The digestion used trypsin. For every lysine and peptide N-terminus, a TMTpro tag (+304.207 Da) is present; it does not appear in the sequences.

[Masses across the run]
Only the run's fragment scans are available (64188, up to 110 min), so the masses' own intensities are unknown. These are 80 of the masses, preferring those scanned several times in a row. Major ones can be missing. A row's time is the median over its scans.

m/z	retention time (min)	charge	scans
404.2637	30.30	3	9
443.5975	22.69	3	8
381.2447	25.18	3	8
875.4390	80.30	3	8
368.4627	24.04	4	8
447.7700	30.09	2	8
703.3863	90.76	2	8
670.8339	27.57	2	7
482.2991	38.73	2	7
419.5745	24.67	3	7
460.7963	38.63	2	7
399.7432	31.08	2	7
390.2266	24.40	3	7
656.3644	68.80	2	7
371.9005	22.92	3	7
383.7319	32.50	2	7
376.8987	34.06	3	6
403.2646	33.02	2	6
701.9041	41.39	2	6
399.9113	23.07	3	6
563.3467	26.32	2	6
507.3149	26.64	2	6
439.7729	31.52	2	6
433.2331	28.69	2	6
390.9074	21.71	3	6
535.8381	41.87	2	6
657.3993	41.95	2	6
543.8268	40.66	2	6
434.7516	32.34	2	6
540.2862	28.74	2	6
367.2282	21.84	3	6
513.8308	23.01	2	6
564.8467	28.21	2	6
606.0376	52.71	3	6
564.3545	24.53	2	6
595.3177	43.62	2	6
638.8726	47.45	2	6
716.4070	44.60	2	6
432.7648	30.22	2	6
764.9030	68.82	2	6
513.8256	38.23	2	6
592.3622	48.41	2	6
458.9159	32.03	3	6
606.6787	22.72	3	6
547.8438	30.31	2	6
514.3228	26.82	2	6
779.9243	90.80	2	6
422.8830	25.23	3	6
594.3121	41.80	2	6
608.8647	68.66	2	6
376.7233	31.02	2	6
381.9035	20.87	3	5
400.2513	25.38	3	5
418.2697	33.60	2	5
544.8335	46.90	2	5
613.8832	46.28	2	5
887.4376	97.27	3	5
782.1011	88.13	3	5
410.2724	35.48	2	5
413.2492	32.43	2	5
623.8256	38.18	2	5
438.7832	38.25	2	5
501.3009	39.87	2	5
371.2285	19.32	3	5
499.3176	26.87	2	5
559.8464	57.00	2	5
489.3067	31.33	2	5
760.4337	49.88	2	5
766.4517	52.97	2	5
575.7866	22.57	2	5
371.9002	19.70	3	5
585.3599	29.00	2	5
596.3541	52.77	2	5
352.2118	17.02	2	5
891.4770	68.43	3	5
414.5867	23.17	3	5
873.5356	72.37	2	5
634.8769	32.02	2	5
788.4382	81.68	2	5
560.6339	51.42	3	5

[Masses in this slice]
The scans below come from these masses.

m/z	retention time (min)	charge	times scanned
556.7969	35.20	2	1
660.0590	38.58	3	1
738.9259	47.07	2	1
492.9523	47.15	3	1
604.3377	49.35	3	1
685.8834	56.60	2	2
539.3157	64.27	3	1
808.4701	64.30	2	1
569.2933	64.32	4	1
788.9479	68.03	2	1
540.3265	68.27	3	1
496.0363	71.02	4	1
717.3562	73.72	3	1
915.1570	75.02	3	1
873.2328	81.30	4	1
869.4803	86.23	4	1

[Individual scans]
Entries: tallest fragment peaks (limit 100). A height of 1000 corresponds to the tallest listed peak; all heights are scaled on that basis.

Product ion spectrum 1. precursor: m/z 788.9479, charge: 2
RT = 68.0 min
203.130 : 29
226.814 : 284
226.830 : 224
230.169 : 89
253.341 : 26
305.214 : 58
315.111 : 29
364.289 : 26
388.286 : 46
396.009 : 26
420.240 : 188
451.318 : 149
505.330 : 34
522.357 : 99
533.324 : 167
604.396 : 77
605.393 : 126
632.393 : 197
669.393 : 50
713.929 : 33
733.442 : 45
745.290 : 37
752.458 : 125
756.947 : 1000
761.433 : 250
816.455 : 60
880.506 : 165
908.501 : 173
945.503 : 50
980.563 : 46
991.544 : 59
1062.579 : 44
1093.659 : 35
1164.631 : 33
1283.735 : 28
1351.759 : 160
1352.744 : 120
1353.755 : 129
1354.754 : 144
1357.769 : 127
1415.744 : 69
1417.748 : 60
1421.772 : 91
Peak identities:
451.32 y_1 +K
522.36 y_2 +A
669.39 y_3 +M(+15.99)
816.46 y_4 +F
945.50 y_5 +E
420.24 b_1 +D
533.32 b_2 +L
632.39 b_3 +V
761.43 b_4 +E
908.50 b_5 +F
605.39 y_3-CH4SO
752.46 y_4-CH4SO
1093.66 y_7-CH4SO
991.54 b_6-CH4SO
1062.58 b_7-CH4SO
505.33 a_2
604.40 a_3
733.44 a_4
880.51 a_5
756.95 parent-CH4SO^2
305.21 intact tag
Match: DLVEFM(+15.99)AK
Posterior probability: 0.99

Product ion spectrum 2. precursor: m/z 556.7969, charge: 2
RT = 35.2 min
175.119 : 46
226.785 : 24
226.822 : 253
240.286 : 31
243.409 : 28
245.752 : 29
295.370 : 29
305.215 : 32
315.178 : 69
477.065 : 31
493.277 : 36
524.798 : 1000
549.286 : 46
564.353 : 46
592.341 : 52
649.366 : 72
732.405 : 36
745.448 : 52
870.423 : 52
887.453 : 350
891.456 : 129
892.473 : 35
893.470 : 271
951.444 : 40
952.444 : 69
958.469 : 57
Peak identities:
175.12 y_1 +R
493.28 b_2 +GM
592.34 b_3 +V
649.37 b_4 +G
732.41 b_5-CH4SO
564.35 a_3
524.80 parent-CH4SO^2
305.22 intact tag
Match: GMVGM(+15.99)AAR
Posterior probability: 0.90

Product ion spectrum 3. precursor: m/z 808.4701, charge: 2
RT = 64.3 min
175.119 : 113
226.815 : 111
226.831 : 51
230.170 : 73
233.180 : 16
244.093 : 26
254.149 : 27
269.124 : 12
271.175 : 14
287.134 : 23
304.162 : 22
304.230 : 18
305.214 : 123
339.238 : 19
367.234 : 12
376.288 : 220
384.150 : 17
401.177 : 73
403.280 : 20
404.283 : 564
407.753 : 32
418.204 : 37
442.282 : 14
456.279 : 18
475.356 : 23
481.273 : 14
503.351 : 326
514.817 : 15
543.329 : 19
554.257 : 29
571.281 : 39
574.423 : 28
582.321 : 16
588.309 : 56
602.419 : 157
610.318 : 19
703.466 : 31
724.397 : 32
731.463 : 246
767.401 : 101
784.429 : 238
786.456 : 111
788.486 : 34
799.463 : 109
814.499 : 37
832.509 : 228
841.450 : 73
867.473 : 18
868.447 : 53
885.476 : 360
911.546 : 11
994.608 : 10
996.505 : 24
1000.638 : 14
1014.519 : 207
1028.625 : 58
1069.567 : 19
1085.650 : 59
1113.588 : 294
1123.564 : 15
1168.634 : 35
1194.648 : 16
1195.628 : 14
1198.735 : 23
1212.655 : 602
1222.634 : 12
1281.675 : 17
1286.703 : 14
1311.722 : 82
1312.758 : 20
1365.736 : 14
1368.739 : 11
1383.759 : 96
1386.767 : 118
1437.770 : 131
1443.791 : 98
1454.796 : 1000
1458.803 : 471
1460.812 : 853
Peak identities:
175.12 y_1 +R
304.16 y_2 +E
418.20 y_3 +N
588.31 y_5 +GL
784.43 y_7 +PV
885.48 y_8 +T
1014.52 y_9 +E
1113.59 y_10 +V
1212.66 y_11 +V
404.28 b_1 +V
503.35 b_2 +V
602.42 b_3 +V
731.46 b_4 +E
832.51 b_5 +T
1028.63 b_7 +PV
1085.65 b_8 +G
1198.74 b_9 +L
287.13 y_2-NH3
401.18 y_3-NH3
571.28 y_5-NH3
767.40 y_7-NH3
867.47 y_8-H2O
868.45 y_8-NH3
996.51 y_9-H2O
1194.65 y_11-H2O
1195.63 y_11-NH3
814.50 b_5-H2O
911.55 b_6-H2O
376.29 a_1
475.36 a_2
574.42 a_3
703.47 a_4
1000.64 a_7
799.46 parent-H2O^2
244.09 internal NE
254.15 internal PVG
367.23 internal PVGL
481.27 internal PVGLN
610.32 internal PVGLNE
305.21 intact tag
Match: VVVETPVGLNER
Posterior probability: 0.99

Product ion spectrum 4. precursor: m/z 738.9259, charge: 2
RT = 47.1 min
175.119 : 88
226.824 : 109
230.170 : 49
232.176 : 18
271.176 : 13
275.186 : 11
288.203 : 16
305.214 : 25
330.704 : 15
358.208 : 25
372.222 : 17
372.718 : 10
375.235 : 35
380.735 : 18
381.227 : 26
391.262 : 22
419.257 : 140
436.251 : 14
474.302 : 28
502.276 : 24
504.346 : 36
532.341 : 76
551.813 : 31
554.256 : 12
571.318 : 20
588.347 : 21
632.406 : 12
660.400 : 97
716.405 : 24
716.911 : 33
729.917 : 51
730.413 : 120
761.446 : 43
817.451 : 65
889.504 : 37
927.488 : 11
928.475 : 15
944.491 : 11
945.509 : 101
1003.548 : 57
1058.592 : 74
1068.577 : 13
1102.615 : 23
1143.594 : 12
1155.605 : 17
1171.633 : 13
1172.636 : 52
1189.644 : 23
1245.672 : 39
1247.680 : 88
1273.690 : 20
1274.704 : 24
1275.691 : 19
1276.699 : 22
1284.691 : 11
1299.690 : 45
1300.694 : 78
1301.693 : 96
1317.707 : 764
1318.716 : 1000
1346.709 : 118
Peak identities:
175.12 y_1 +R
288.20 y_2 +L
375.24 y_3 +S
474.30 y_4 +V
588.35 y_5 +N
716.41 y_6 +Q
817.45 y_7 +T
945.51 y_8 +Q
1058.59 y_9 +I
419.26 b_1 +N
532.34 b_2 +I
660.40 b_3 +Q
761.45 b_4 +T
889.50 b_5 +Q
1003.55 b_6 +N
1102.62 b_7 +V
1189.64 b_8 +S
271.18 y_2-NH3
358.21 y_3-NH3
571.32 y_5-NH3
928.48 y_8-NH3
1171.63 b_8-H2O
391.26 a_1
504.35 a_2
632.41 a_3
729.92 parent-H2O^2
730.41 parent-NH3^2
305.21 intact tag
Match: NIQTQNVSLR
Posterior probability: 0.99

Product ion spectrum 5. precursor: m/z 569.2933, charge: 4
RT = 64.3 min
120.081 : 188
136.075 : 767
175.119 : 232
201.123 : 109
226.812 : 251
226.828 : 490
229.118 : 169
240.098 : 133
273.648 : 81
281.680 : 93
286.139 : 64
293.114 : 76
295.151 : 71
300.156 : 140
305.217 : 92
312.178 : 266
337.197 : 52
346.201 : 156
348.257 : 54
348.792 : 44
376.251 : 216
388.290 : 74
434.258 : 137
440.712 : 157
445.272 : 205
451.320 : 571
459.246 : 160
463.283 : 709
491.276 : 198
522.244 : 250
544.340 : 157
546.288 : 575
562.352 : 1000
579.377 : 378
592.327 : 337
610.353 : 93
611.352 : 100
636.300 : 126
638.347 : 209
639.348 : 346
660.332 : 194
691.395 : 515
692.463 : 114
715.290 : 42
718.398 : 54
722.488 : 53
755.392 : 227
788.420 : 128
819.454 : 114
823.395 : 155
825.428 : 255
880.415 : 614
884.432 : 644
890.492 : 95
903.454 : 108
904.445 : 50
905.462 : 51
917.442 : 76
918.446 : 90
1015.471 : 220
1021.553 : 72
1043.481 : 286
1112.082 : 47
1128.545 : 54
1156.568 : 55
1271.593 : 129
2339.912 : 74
Peak identities:
175.12 y_1 +R
312.18 y_2 +H
546.29 y_4 +PH
273.65 y_4^2
660.33 y_5 +N
823.40 y_6 +Y
880.42 y_7 +G
440.71 y_7^2
1043.48 y_8 +Y
522.24 y_8^2
1156.57 y_9 +L
1271.59 y_10 +D
636.30 y_10^2
376.25 b_1 +A
463.28 b_2 +S
562.35 b_3 +V
691.40 b_4 +E
819.45 b_5 +Q
890.49 b_6 +A
295.15 y_2-NH3
445.27 b_2-H2O
544.34 b_3-H2O
348.26 a_1
201.12 internal VE-CO
229.12 internal VE
300.16 internal AID
136.08 imm Y
305.22 intact tag
Match: ASVEQAIDLYGYNPHHR
Posterior probability: 0.99

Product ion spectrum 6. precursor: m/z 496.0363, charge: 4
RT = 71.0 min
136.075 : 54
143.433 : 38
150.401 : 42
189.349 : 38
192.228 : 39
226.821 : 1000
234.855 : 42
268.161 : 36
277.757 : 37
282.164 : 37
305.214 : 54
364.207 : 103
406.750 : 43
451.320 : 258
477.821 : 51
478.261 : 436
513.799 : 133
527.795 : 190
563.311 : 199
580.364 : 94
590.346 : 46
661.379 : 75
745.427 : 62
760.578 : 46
Peak identities:
451.32 y_1 +K
580.36 y_2 +E
590.35 b_3 +EGV
364.21 b_4^2 +H
478.26 b_6^2 +LD
527.80 b_7^2 +V
563.31 b_8^2 +A
136.08 imm Y
305.21 intact tag
Match: EGVHLDVAYLEK
Posterior probability: 0.99

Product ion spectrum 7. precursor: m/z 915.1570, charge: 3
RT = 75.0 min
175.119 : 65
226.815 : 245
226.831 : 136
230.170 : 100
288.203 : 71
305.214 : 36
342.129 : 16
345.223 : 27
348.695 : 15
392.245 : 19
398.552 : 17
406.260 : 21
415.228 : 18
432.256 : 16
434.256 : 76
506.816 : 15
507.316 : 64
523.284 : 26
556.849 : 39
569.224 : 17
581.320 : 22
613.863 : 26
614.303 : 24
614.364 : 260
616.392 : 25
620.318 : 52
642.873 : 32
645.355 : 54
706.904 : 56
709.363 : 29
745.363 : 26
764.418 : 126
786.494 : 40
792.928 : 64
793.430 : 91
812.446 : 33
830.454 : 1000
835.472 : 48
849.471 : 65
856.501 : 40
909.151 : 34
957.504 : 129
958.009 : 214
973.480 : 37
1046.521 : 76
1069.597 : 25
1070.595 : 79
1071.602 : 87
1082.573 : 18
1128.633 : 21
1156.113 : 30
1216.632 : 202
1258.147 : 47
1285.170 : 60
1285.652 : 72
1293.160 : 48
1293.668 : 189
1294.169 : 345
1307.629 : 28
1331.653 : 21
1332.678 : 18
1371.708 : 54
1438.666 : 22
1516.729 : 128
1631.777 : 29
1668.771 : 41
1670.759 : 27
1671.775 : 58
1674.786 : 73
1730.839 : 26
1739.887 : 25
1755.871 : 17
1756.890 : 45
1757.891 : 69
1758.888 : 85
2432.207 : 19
Peak identities:
175.12 y_1 +R
288.20 y_2 +I
345.22 y_3 +G
432.26 y_4 +S
620.32 y_6 +GM
830.45 y_8 +PI
1046.52 y_10 +TD
1216.63 y_12 +GI
1331.65 y_13 +D
1516.73 y_15 +GQ
1631.78 y_16 +D
1730.84 y_17 +V
434.26 b_1 +E
581.32 b_2 +F
507.32 b_3^2 +K
556.85 b_4^2 +V
614.36 b_5^2 +D
642.87 b_6^2 +G
706.90 b_7^2 +Q
764.42 b_8^2 +D
792.93 b_9^2 +G
849.47 b_10^2 +I
957.50 b_12^2 +TD
1285.17 b_19^2
415.23 y_4-NH3
812.45 y_8-H2O
1082.57 b_15-NH3^2
406.26 a_1
909.15 parent-H2O^3
305.21 intact tag
793.43 b_9^2 M+1
958.01 b_12^2 M+1
Match: EFKVDGQDGITDPIGMSGIR
Posterior probability: 0.99
Probable co-eluting peptide: SMWYTPDEVEIR, 2+, precursor 915.46. Ions: b_2 523.28, y_5 645.36, b_3 709.36, b_5 973.48, y_10 1307.63, y_11 1438.67

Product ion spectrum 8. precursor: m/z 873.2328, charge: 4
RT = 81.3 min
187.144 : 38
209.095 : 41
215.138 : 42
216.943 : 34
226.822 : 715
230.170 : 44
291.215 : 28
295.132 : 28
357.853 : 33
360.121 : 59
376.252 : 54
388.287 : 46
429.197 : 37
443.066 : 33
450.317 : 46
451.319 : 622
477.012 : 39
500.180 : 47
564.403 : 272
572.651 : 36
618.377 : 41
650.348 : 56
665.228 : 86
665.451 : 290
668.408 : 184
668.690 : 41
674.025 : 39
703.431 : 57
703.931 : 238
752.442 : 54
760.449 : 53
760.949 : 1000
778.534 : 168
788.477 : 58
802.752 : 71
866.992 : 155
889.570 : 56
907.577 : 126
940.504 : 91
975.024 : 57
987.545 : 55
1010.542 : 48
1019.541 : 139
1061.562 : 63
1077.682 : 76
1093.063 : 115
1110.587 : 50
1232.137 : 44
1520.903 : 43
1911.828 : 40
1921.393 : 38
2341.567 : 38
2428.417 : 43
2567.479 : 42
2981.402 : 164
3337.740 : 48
Peak identities:
451.32 y_1 +K
564.40 y_2 +L
665.45 y_3 +T
778.53 y_4 +L
907.58 y_5 +E
1077.68 y_7 +GI
376.25 b_1 +A
618.38 b_3 +LE
788.48 b_5 +VA
668.41 b_7^2 +DK
703.93 b_8^2 +A
1520.90 b_9 +N
760.95 b_9^2
866.99 b_11^2 +PD
940.50 b_12^2 +M(+15.99)
1019.54 b_14^2 +SA
1093.06 b_15^2 +M(+15.99)
889.57 y_5-H2O
752.44 b_9-NH3^2
975.02 b_13-H2O^2
1010.54 b_14-H2O^2
187.14 internal LT-CO
215.14 internal LT
360.12 internal PDM(+15.99)
429.20 internal EGIE
665.23 internal PDM(+15.99)SAM(+15.99)
Match: ALEVADKANPDM(+15.99)SAM(+15.99)VEGIELTLK
Posterior probability: 0.75

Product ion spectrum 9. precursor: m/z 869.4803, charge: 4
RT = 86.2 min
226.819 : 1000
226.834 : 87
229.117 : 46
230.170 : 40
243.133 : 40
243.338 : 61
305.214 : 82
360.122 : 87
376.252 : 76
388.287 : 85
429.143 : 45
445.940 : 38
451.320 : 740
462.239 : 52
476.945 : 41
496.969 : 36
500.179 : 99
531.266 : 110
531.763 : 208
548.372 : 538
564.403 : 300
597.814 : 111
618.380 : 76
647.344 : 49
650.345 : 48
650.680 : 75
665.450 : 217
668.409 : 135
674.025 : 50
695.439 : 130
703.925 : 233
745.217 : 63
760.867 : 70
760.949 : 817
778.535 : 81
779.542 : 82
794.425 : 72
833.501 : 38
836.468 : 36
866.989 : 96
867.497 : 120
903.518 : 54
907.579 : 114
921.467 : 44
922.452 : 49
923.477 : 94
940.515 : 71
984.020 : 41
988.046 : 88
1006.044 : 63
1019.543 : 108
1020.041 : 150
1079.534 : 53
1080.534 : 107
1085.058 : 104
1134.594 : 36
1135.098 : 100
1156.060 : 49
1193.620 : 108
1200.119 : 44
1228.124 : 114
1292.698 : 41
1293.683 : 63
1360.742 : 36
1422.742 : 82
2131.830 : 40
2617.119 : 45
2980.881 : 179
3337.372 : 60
Peak identities:
451.32 y_1 +K
564.40 y_2 +L
665.45 y_3 +T
778.54 y_4 +L
907.58 y_5 +E
376.25 b_1 +A
618.38 b_3 +LE
903.52 b_6 +VAD
668.41 b_7^2 +K
703.93 b_8^2 +A
760.95 b_9^2 +N
866.99 b_11^2 +PD
940.52 b_12^2 +M(+15.99)
984.02 b_13^2 +S
1019.54 b_14^2 +A
1085.06 b_15^2 +M
1134.59 b_16^2 +V
360.12 internal PDM(+15.99)
305.21 intact tag
779.54 y_4 M+1
867.50 b_11^2 M+1
1020.04 b_14^2 M+1
1135.10 b_16^2 M+1
Match: ALEVADKANPDM(+15.99)SAMVEGIELTLK picked at isotope +1
Posterior probability: 0.95

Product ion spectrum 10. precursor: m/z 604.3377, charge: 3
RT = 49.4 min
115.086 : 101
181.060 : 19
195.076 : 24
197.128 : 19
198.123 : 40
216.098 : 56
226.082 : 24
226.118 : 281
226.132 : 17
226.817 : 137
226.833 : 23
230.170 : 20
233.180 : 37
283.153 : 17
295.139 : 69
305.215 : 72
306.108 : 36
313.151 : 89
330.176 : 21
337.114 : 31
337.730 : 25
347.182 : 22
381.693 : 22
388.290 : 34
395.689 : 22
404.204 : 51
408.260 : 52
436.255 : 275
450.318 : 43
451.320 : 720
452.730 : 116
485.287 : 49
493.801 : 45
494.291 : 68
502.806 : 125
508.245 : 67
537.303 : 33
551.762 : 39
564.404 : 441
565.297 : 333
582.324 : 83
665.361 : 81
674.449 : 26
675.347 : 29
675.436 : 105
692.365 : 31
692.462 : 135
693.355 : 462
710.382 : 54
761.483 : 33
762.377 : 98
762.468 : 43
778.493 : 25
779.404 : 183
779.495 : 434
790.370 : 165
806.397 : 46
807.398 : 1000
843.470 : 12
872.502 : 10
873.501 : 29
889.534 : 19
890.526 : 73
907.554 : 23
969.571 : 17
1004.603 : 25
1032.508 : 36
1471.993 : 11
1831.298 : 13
Peak identities:
451.32 y_1 +K
564.40 y_2 +L
692.46 y_3 +Q
779.50 y_4 +S
907.55 y_5 +Q
1004.60 y_6 +P
502.81 y_6^2
436.26 b_1 +M
565.30 b_2 +E
693.36 b_3 +Q
807.40 b_4 +N
1032.51 b_6 +PQ
674.45 y_3-H2O
675.44 y_3-NH3
761.48 y_4-H2O
762.47 y_4-NH3
889.53 y_5-H2O
890.53 y_5-NH3
493.80 y_6-H2O^2
494.29 y_6-NH3^2
675.35 b_3-H2O
790.37 b_4-NH3
408.26 a_1
537.30 a_2
665.36 a_3
779.40 a_4
198.12 internal PQ-CO
216.10 internal QS
226.12 internal PQ
295.14 internal PQS-H2O
313.15 internal PQS
305.22 intact tag
Match: MEQNPQSQLK
Posterior probability: 0.99

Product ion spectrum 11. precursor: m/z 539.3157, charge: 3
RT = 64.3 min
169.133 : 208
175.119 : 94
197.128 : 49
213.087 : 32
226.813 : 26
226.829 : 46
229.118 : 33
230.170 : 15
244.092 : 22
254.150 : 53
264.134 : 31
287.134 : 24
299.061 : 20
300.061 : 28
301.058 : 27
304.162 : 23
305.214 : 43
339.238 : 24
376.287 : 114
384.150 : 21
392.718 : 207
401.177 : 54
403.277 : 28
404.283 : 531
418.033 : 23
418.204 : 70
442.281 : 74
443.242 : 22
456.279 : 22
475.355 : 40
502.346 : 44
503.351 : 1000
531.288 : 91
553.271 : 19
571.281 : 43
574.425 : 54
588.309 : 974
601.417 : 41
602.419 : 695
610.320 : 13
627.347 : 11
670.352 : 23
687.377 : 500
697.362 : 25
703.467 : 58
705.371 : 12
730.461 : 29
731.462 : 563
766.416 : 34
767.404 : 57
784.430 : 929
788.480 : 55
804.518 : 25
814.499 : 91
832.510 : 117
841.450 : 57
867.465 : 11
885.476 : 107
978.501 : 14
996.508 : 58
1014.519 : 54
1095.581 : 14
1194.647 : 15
The same neutral mass as scan 3, at another charge and at about the same time. The peaks in common include that scan's b_5, y_1, y_2, y_3, y_5, y_7, y_8 and y_9.
Peak identities:
175.12 y_1 +R
304.16 y_2 +E
418.20 y_3 +N
531.29 y_4 +L
588.31 y_5 +G
687.38 y_6 +V
784.43 y_7 +P
392.72 y_7^2
885.48 y_8 +T
443.24 y_8^2
1014.52 y_9 +E
404.28 b_1 +V
503.35 b_2 +V
602.42 b_3 +V
731.46 b_4 +E
832.51 b_5 +T
287.13 y_2-NH3
401.18 y_3-NH3
571.28 y_5-NH3
670.35 y_6-NH3
766.42 y_7-H2O
767.40 y_7-NH3
867.47 y_8-H2O
996.51 y_9-H2O
1095.58 y_10-H2O
1194.65 y_11-H2O
814.50 b_5-H2O
376.29 a_1
475.36 a_2
574.43 a_3
703.47 a_4
804.52 a_5
169.13 internal PV-CO
197.13 internal PV
229.12 internal VE
244.09 internal NE
254.15 internal PVG
610.32 internal PVGLNE
305.21 intact tag
Match: VVVETPVGLNER
Posterior probability: 0.99

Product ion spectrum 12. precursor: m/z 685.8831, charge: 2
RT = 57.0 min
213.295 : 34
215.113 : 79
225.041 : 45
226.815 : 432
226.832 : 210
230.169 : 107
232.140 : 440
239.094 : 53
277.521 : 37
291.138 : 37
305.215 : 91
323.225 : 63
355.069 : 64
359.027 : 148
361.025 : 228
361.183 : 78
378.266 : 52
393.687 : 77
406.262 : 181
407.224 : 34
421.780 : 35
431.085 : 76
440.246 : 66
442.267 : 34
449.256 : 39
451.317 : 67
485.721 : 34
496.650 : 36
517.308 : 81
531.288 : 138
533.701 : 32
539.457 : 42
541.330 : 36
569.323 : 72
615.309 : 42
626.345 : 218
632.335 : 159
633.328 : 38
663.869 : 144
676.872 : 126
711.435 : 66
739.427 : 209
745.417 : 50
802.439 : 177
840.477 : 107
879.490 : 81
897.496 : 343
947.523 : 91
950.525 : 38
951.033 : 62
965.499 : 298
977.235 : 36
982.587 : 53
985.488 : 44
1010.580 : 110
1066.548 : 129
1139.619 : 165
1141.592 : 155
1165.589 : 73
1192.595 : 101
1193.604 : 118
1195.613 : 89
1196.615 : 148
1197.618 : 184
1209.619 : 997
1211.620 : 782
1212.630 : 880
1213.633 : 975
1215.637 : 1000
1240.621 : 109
Peak identities:
232.14 y_2 +GR
361.18 y_3 +E
531.29 y_5 +GI
632.34 y_6 +T
745.42 y_7 +L
802.44 y_8 +G
965.50 y_9 +Y
406.26 b_1 +T
569.32 b_2 +Y
626.35 b_3 +G
739.43 b_4 +L
840.48 b_5 +T
897.50 b_6 +G
1010.58 b_7 +I
1139.62 b_8 +E
215.11 y_2-NH3
615.31 y_6-NH3
879.49 b_6-H2O
378.27 a_1
541.33 a_2
711.44 a_4
982.59 a_7
676.87 parent-H2O^2
305.22 intact tag
Match: TYGLTGIEGR
Posterior probability: 0.99

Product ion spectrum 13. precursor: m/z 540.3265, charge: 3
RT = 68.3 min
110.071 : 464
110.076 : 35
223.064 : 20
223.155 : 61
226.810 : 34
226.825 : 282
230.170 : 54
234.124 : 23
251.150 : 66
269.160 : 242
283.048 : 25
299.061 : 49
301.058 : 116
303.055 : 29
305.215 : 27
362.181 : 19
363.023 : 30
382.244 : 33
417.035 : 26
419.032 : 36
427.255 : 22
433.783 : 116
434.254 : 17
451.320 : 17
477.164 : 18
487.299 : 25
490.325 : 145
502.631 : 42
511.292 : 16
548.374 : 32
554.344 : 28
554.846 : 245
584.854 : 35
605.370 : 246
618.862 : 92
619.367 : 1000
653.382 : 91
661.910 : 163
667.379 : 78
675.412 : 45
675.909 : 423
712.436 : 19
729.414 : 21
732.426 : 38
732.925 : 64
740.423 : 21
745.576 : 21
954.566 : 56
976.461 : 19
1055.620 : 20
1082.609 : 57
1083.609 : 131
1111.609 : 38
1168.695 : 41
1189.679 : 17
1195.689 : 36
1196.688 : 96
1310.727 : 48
Peak identities:
269.16 y_2 +HI
382.24 y_3 +L
511.29 y_4 +E
434.25 b_1 +E
433.78 b_2^2 +K
490.33 b_3^2 +L
554.85 b_4^2 +Q(+0.98)
619.37 b_5^2 +E
675.91 b_6^2 +L
251.15 y_2-H2O
1168.70 y_7-NH3
110.07 imm H
305.22 intact tag
Match: EKLQ(+0.98)ELHI
Posterior probability: 0.99

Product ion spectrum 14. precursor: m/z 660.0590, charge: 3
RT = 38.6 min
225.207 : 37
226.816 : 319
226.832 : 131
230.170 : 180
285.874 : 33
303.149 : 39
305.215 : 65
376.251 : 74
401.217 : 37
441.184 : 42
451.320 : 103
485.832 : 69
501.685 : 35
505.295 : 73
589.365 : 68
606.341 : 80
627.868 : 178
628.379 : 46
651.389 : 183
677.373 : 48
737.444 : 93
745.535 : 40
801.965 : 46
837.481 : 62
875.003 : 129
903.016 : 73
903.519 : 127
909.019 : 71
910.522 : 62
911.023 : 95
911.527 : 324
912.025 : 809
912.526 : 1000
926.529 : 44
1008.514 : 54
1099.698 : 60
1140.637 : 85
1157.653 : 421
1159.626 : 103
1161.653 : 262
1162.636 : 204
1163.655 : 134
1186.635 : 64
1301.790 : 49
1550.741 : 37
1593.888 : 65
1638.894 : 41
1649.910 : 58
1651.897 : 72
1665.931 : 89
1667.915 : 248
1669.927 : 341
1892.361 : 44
Peak identities:
451.32 y_1 +K
485.83 y_3^2 +SK
1099.70 y_4 +E
1301.79 y_6 +TT
737.44 y_8^2 +TA
801.97 y_9^2 +Q(+0.98)
376.25 b_1 +A
505.30 b_2 +Q(+0.98)
606.34 b_3 +T
677.37 b_4 +A
1008.51 b_7 +TTE
305.22 intact tag
Match: AQ(+0.98)TATTESKK
Posterior probability: 0.90

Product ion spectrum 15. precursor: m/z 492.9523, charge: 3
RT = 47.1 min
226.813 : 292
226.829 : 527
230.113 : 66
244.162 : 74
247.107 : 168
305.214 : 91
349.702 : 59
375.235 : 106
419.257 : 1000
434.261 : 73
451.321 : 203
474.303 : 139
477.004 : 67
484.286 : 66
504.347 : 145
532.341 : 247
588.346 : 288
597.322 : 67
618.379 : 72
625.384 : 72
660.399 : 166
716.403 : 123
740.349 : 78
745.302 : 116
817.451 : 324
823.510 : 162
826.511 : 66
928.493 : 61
Same neutral mass as scan 4, in a different charge state and at about the same time. The peaks in common include that scan's b_1, b_2, b_3, y_3, y_4, y_5, y_6 and y_7.
Peak identities:
375.24 y_3 +SLR
474.30 y_4 +V
588.35 y_5 +N
716.40 y_6 +Q
817.45 y_7 +T
419.26 b_1 +N
532.34 b_2 +I
660.40 b_3 +Q
349.70 y_6-H2O^2
504.35 a_2
230.11 internal QT
305.21 intact tag
Match: NIQTQNVSLR
Posterior probability: 0.99

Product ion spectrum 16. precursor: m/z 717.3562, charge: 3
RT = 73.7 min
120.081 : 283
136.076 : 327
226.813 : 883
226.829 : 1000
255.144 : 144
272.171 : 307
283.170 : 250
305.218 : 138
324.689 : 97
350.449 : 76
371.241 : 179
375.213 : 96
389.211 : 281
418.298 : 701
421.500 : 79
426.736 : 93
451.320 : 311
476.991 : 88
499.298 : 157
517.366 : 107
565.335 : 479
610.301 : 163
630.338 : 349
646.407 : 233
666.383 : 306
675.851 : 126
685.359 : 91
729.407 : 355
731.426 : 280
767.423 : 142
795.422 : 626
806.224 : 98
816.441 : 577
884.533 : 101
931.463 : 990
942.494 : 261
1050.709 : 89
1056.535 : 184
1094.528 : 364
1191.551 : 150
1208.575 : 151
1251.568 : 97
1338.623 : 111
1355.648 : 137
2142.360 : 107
Peak identities:
272.17 y_2 +PR
371.24 y_3 +V
499.30 y_4 +Q
630.34 y_5 +M
729.41 y_6 +V
816.44 y_7 +S
931.46 y_8 +N(+0.98)
1094.53 y_9 +Y
1208.58 y_10 +N
1355.65 y_11 +F
418.30 b_1 +L
565.34 b_2 +M(+15.99)
666.38 b_3 +T
795.42 b_4 +E
942.49 b_5 +F
1056.54 b_6 +N
255.14 y_2-NH3
1191.55 y_10-NH3
1338.62 y_11-NH3
731.43 b_4-CH4SO
767.42 a_4
120.08 imm F
136.08 imm Y
Match: LM(+15.99)TEFNYN(+0.98)SVMQVPR
Posterior probability: 0.99

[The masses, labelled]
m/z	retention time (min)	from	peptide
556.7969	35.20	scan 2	GMVGM(+15.99)AAR
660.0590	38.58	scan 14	AQ(+0.98)TATTESKK
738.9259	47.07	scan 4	NIQTQNVSLR
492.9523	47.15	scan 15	NIQTQNVSLR
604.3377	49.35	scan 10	MEQNPQSQLK
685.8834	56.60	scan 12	TYGLTGIEGR
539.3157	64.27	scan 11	VVVETPVGLNER
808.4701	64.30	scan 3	VVVETPVGLNER
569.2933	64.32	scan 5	ASVEQAIDLYGYNPHHR
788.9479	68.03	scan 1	DLVEFM(+15.99)AK
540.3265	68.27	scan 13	EKLQ(+0.98)ELHI
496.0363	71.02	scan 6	EGVHLDVAYLEK
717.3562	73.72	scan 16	LM(+15.99)TEFNYN(+0.98)SVMQVPR
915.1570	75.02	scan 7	EFKVDGQDGITDPIGMSGIR
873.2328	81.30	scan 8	ALEVADKANPDM(+15.99)SAM(+15.99)VEGIELTLK (uncertain)
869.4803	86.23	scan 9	ALEVADKANPDM(+15.99)SAMVEGIELTLK picked at isotope +1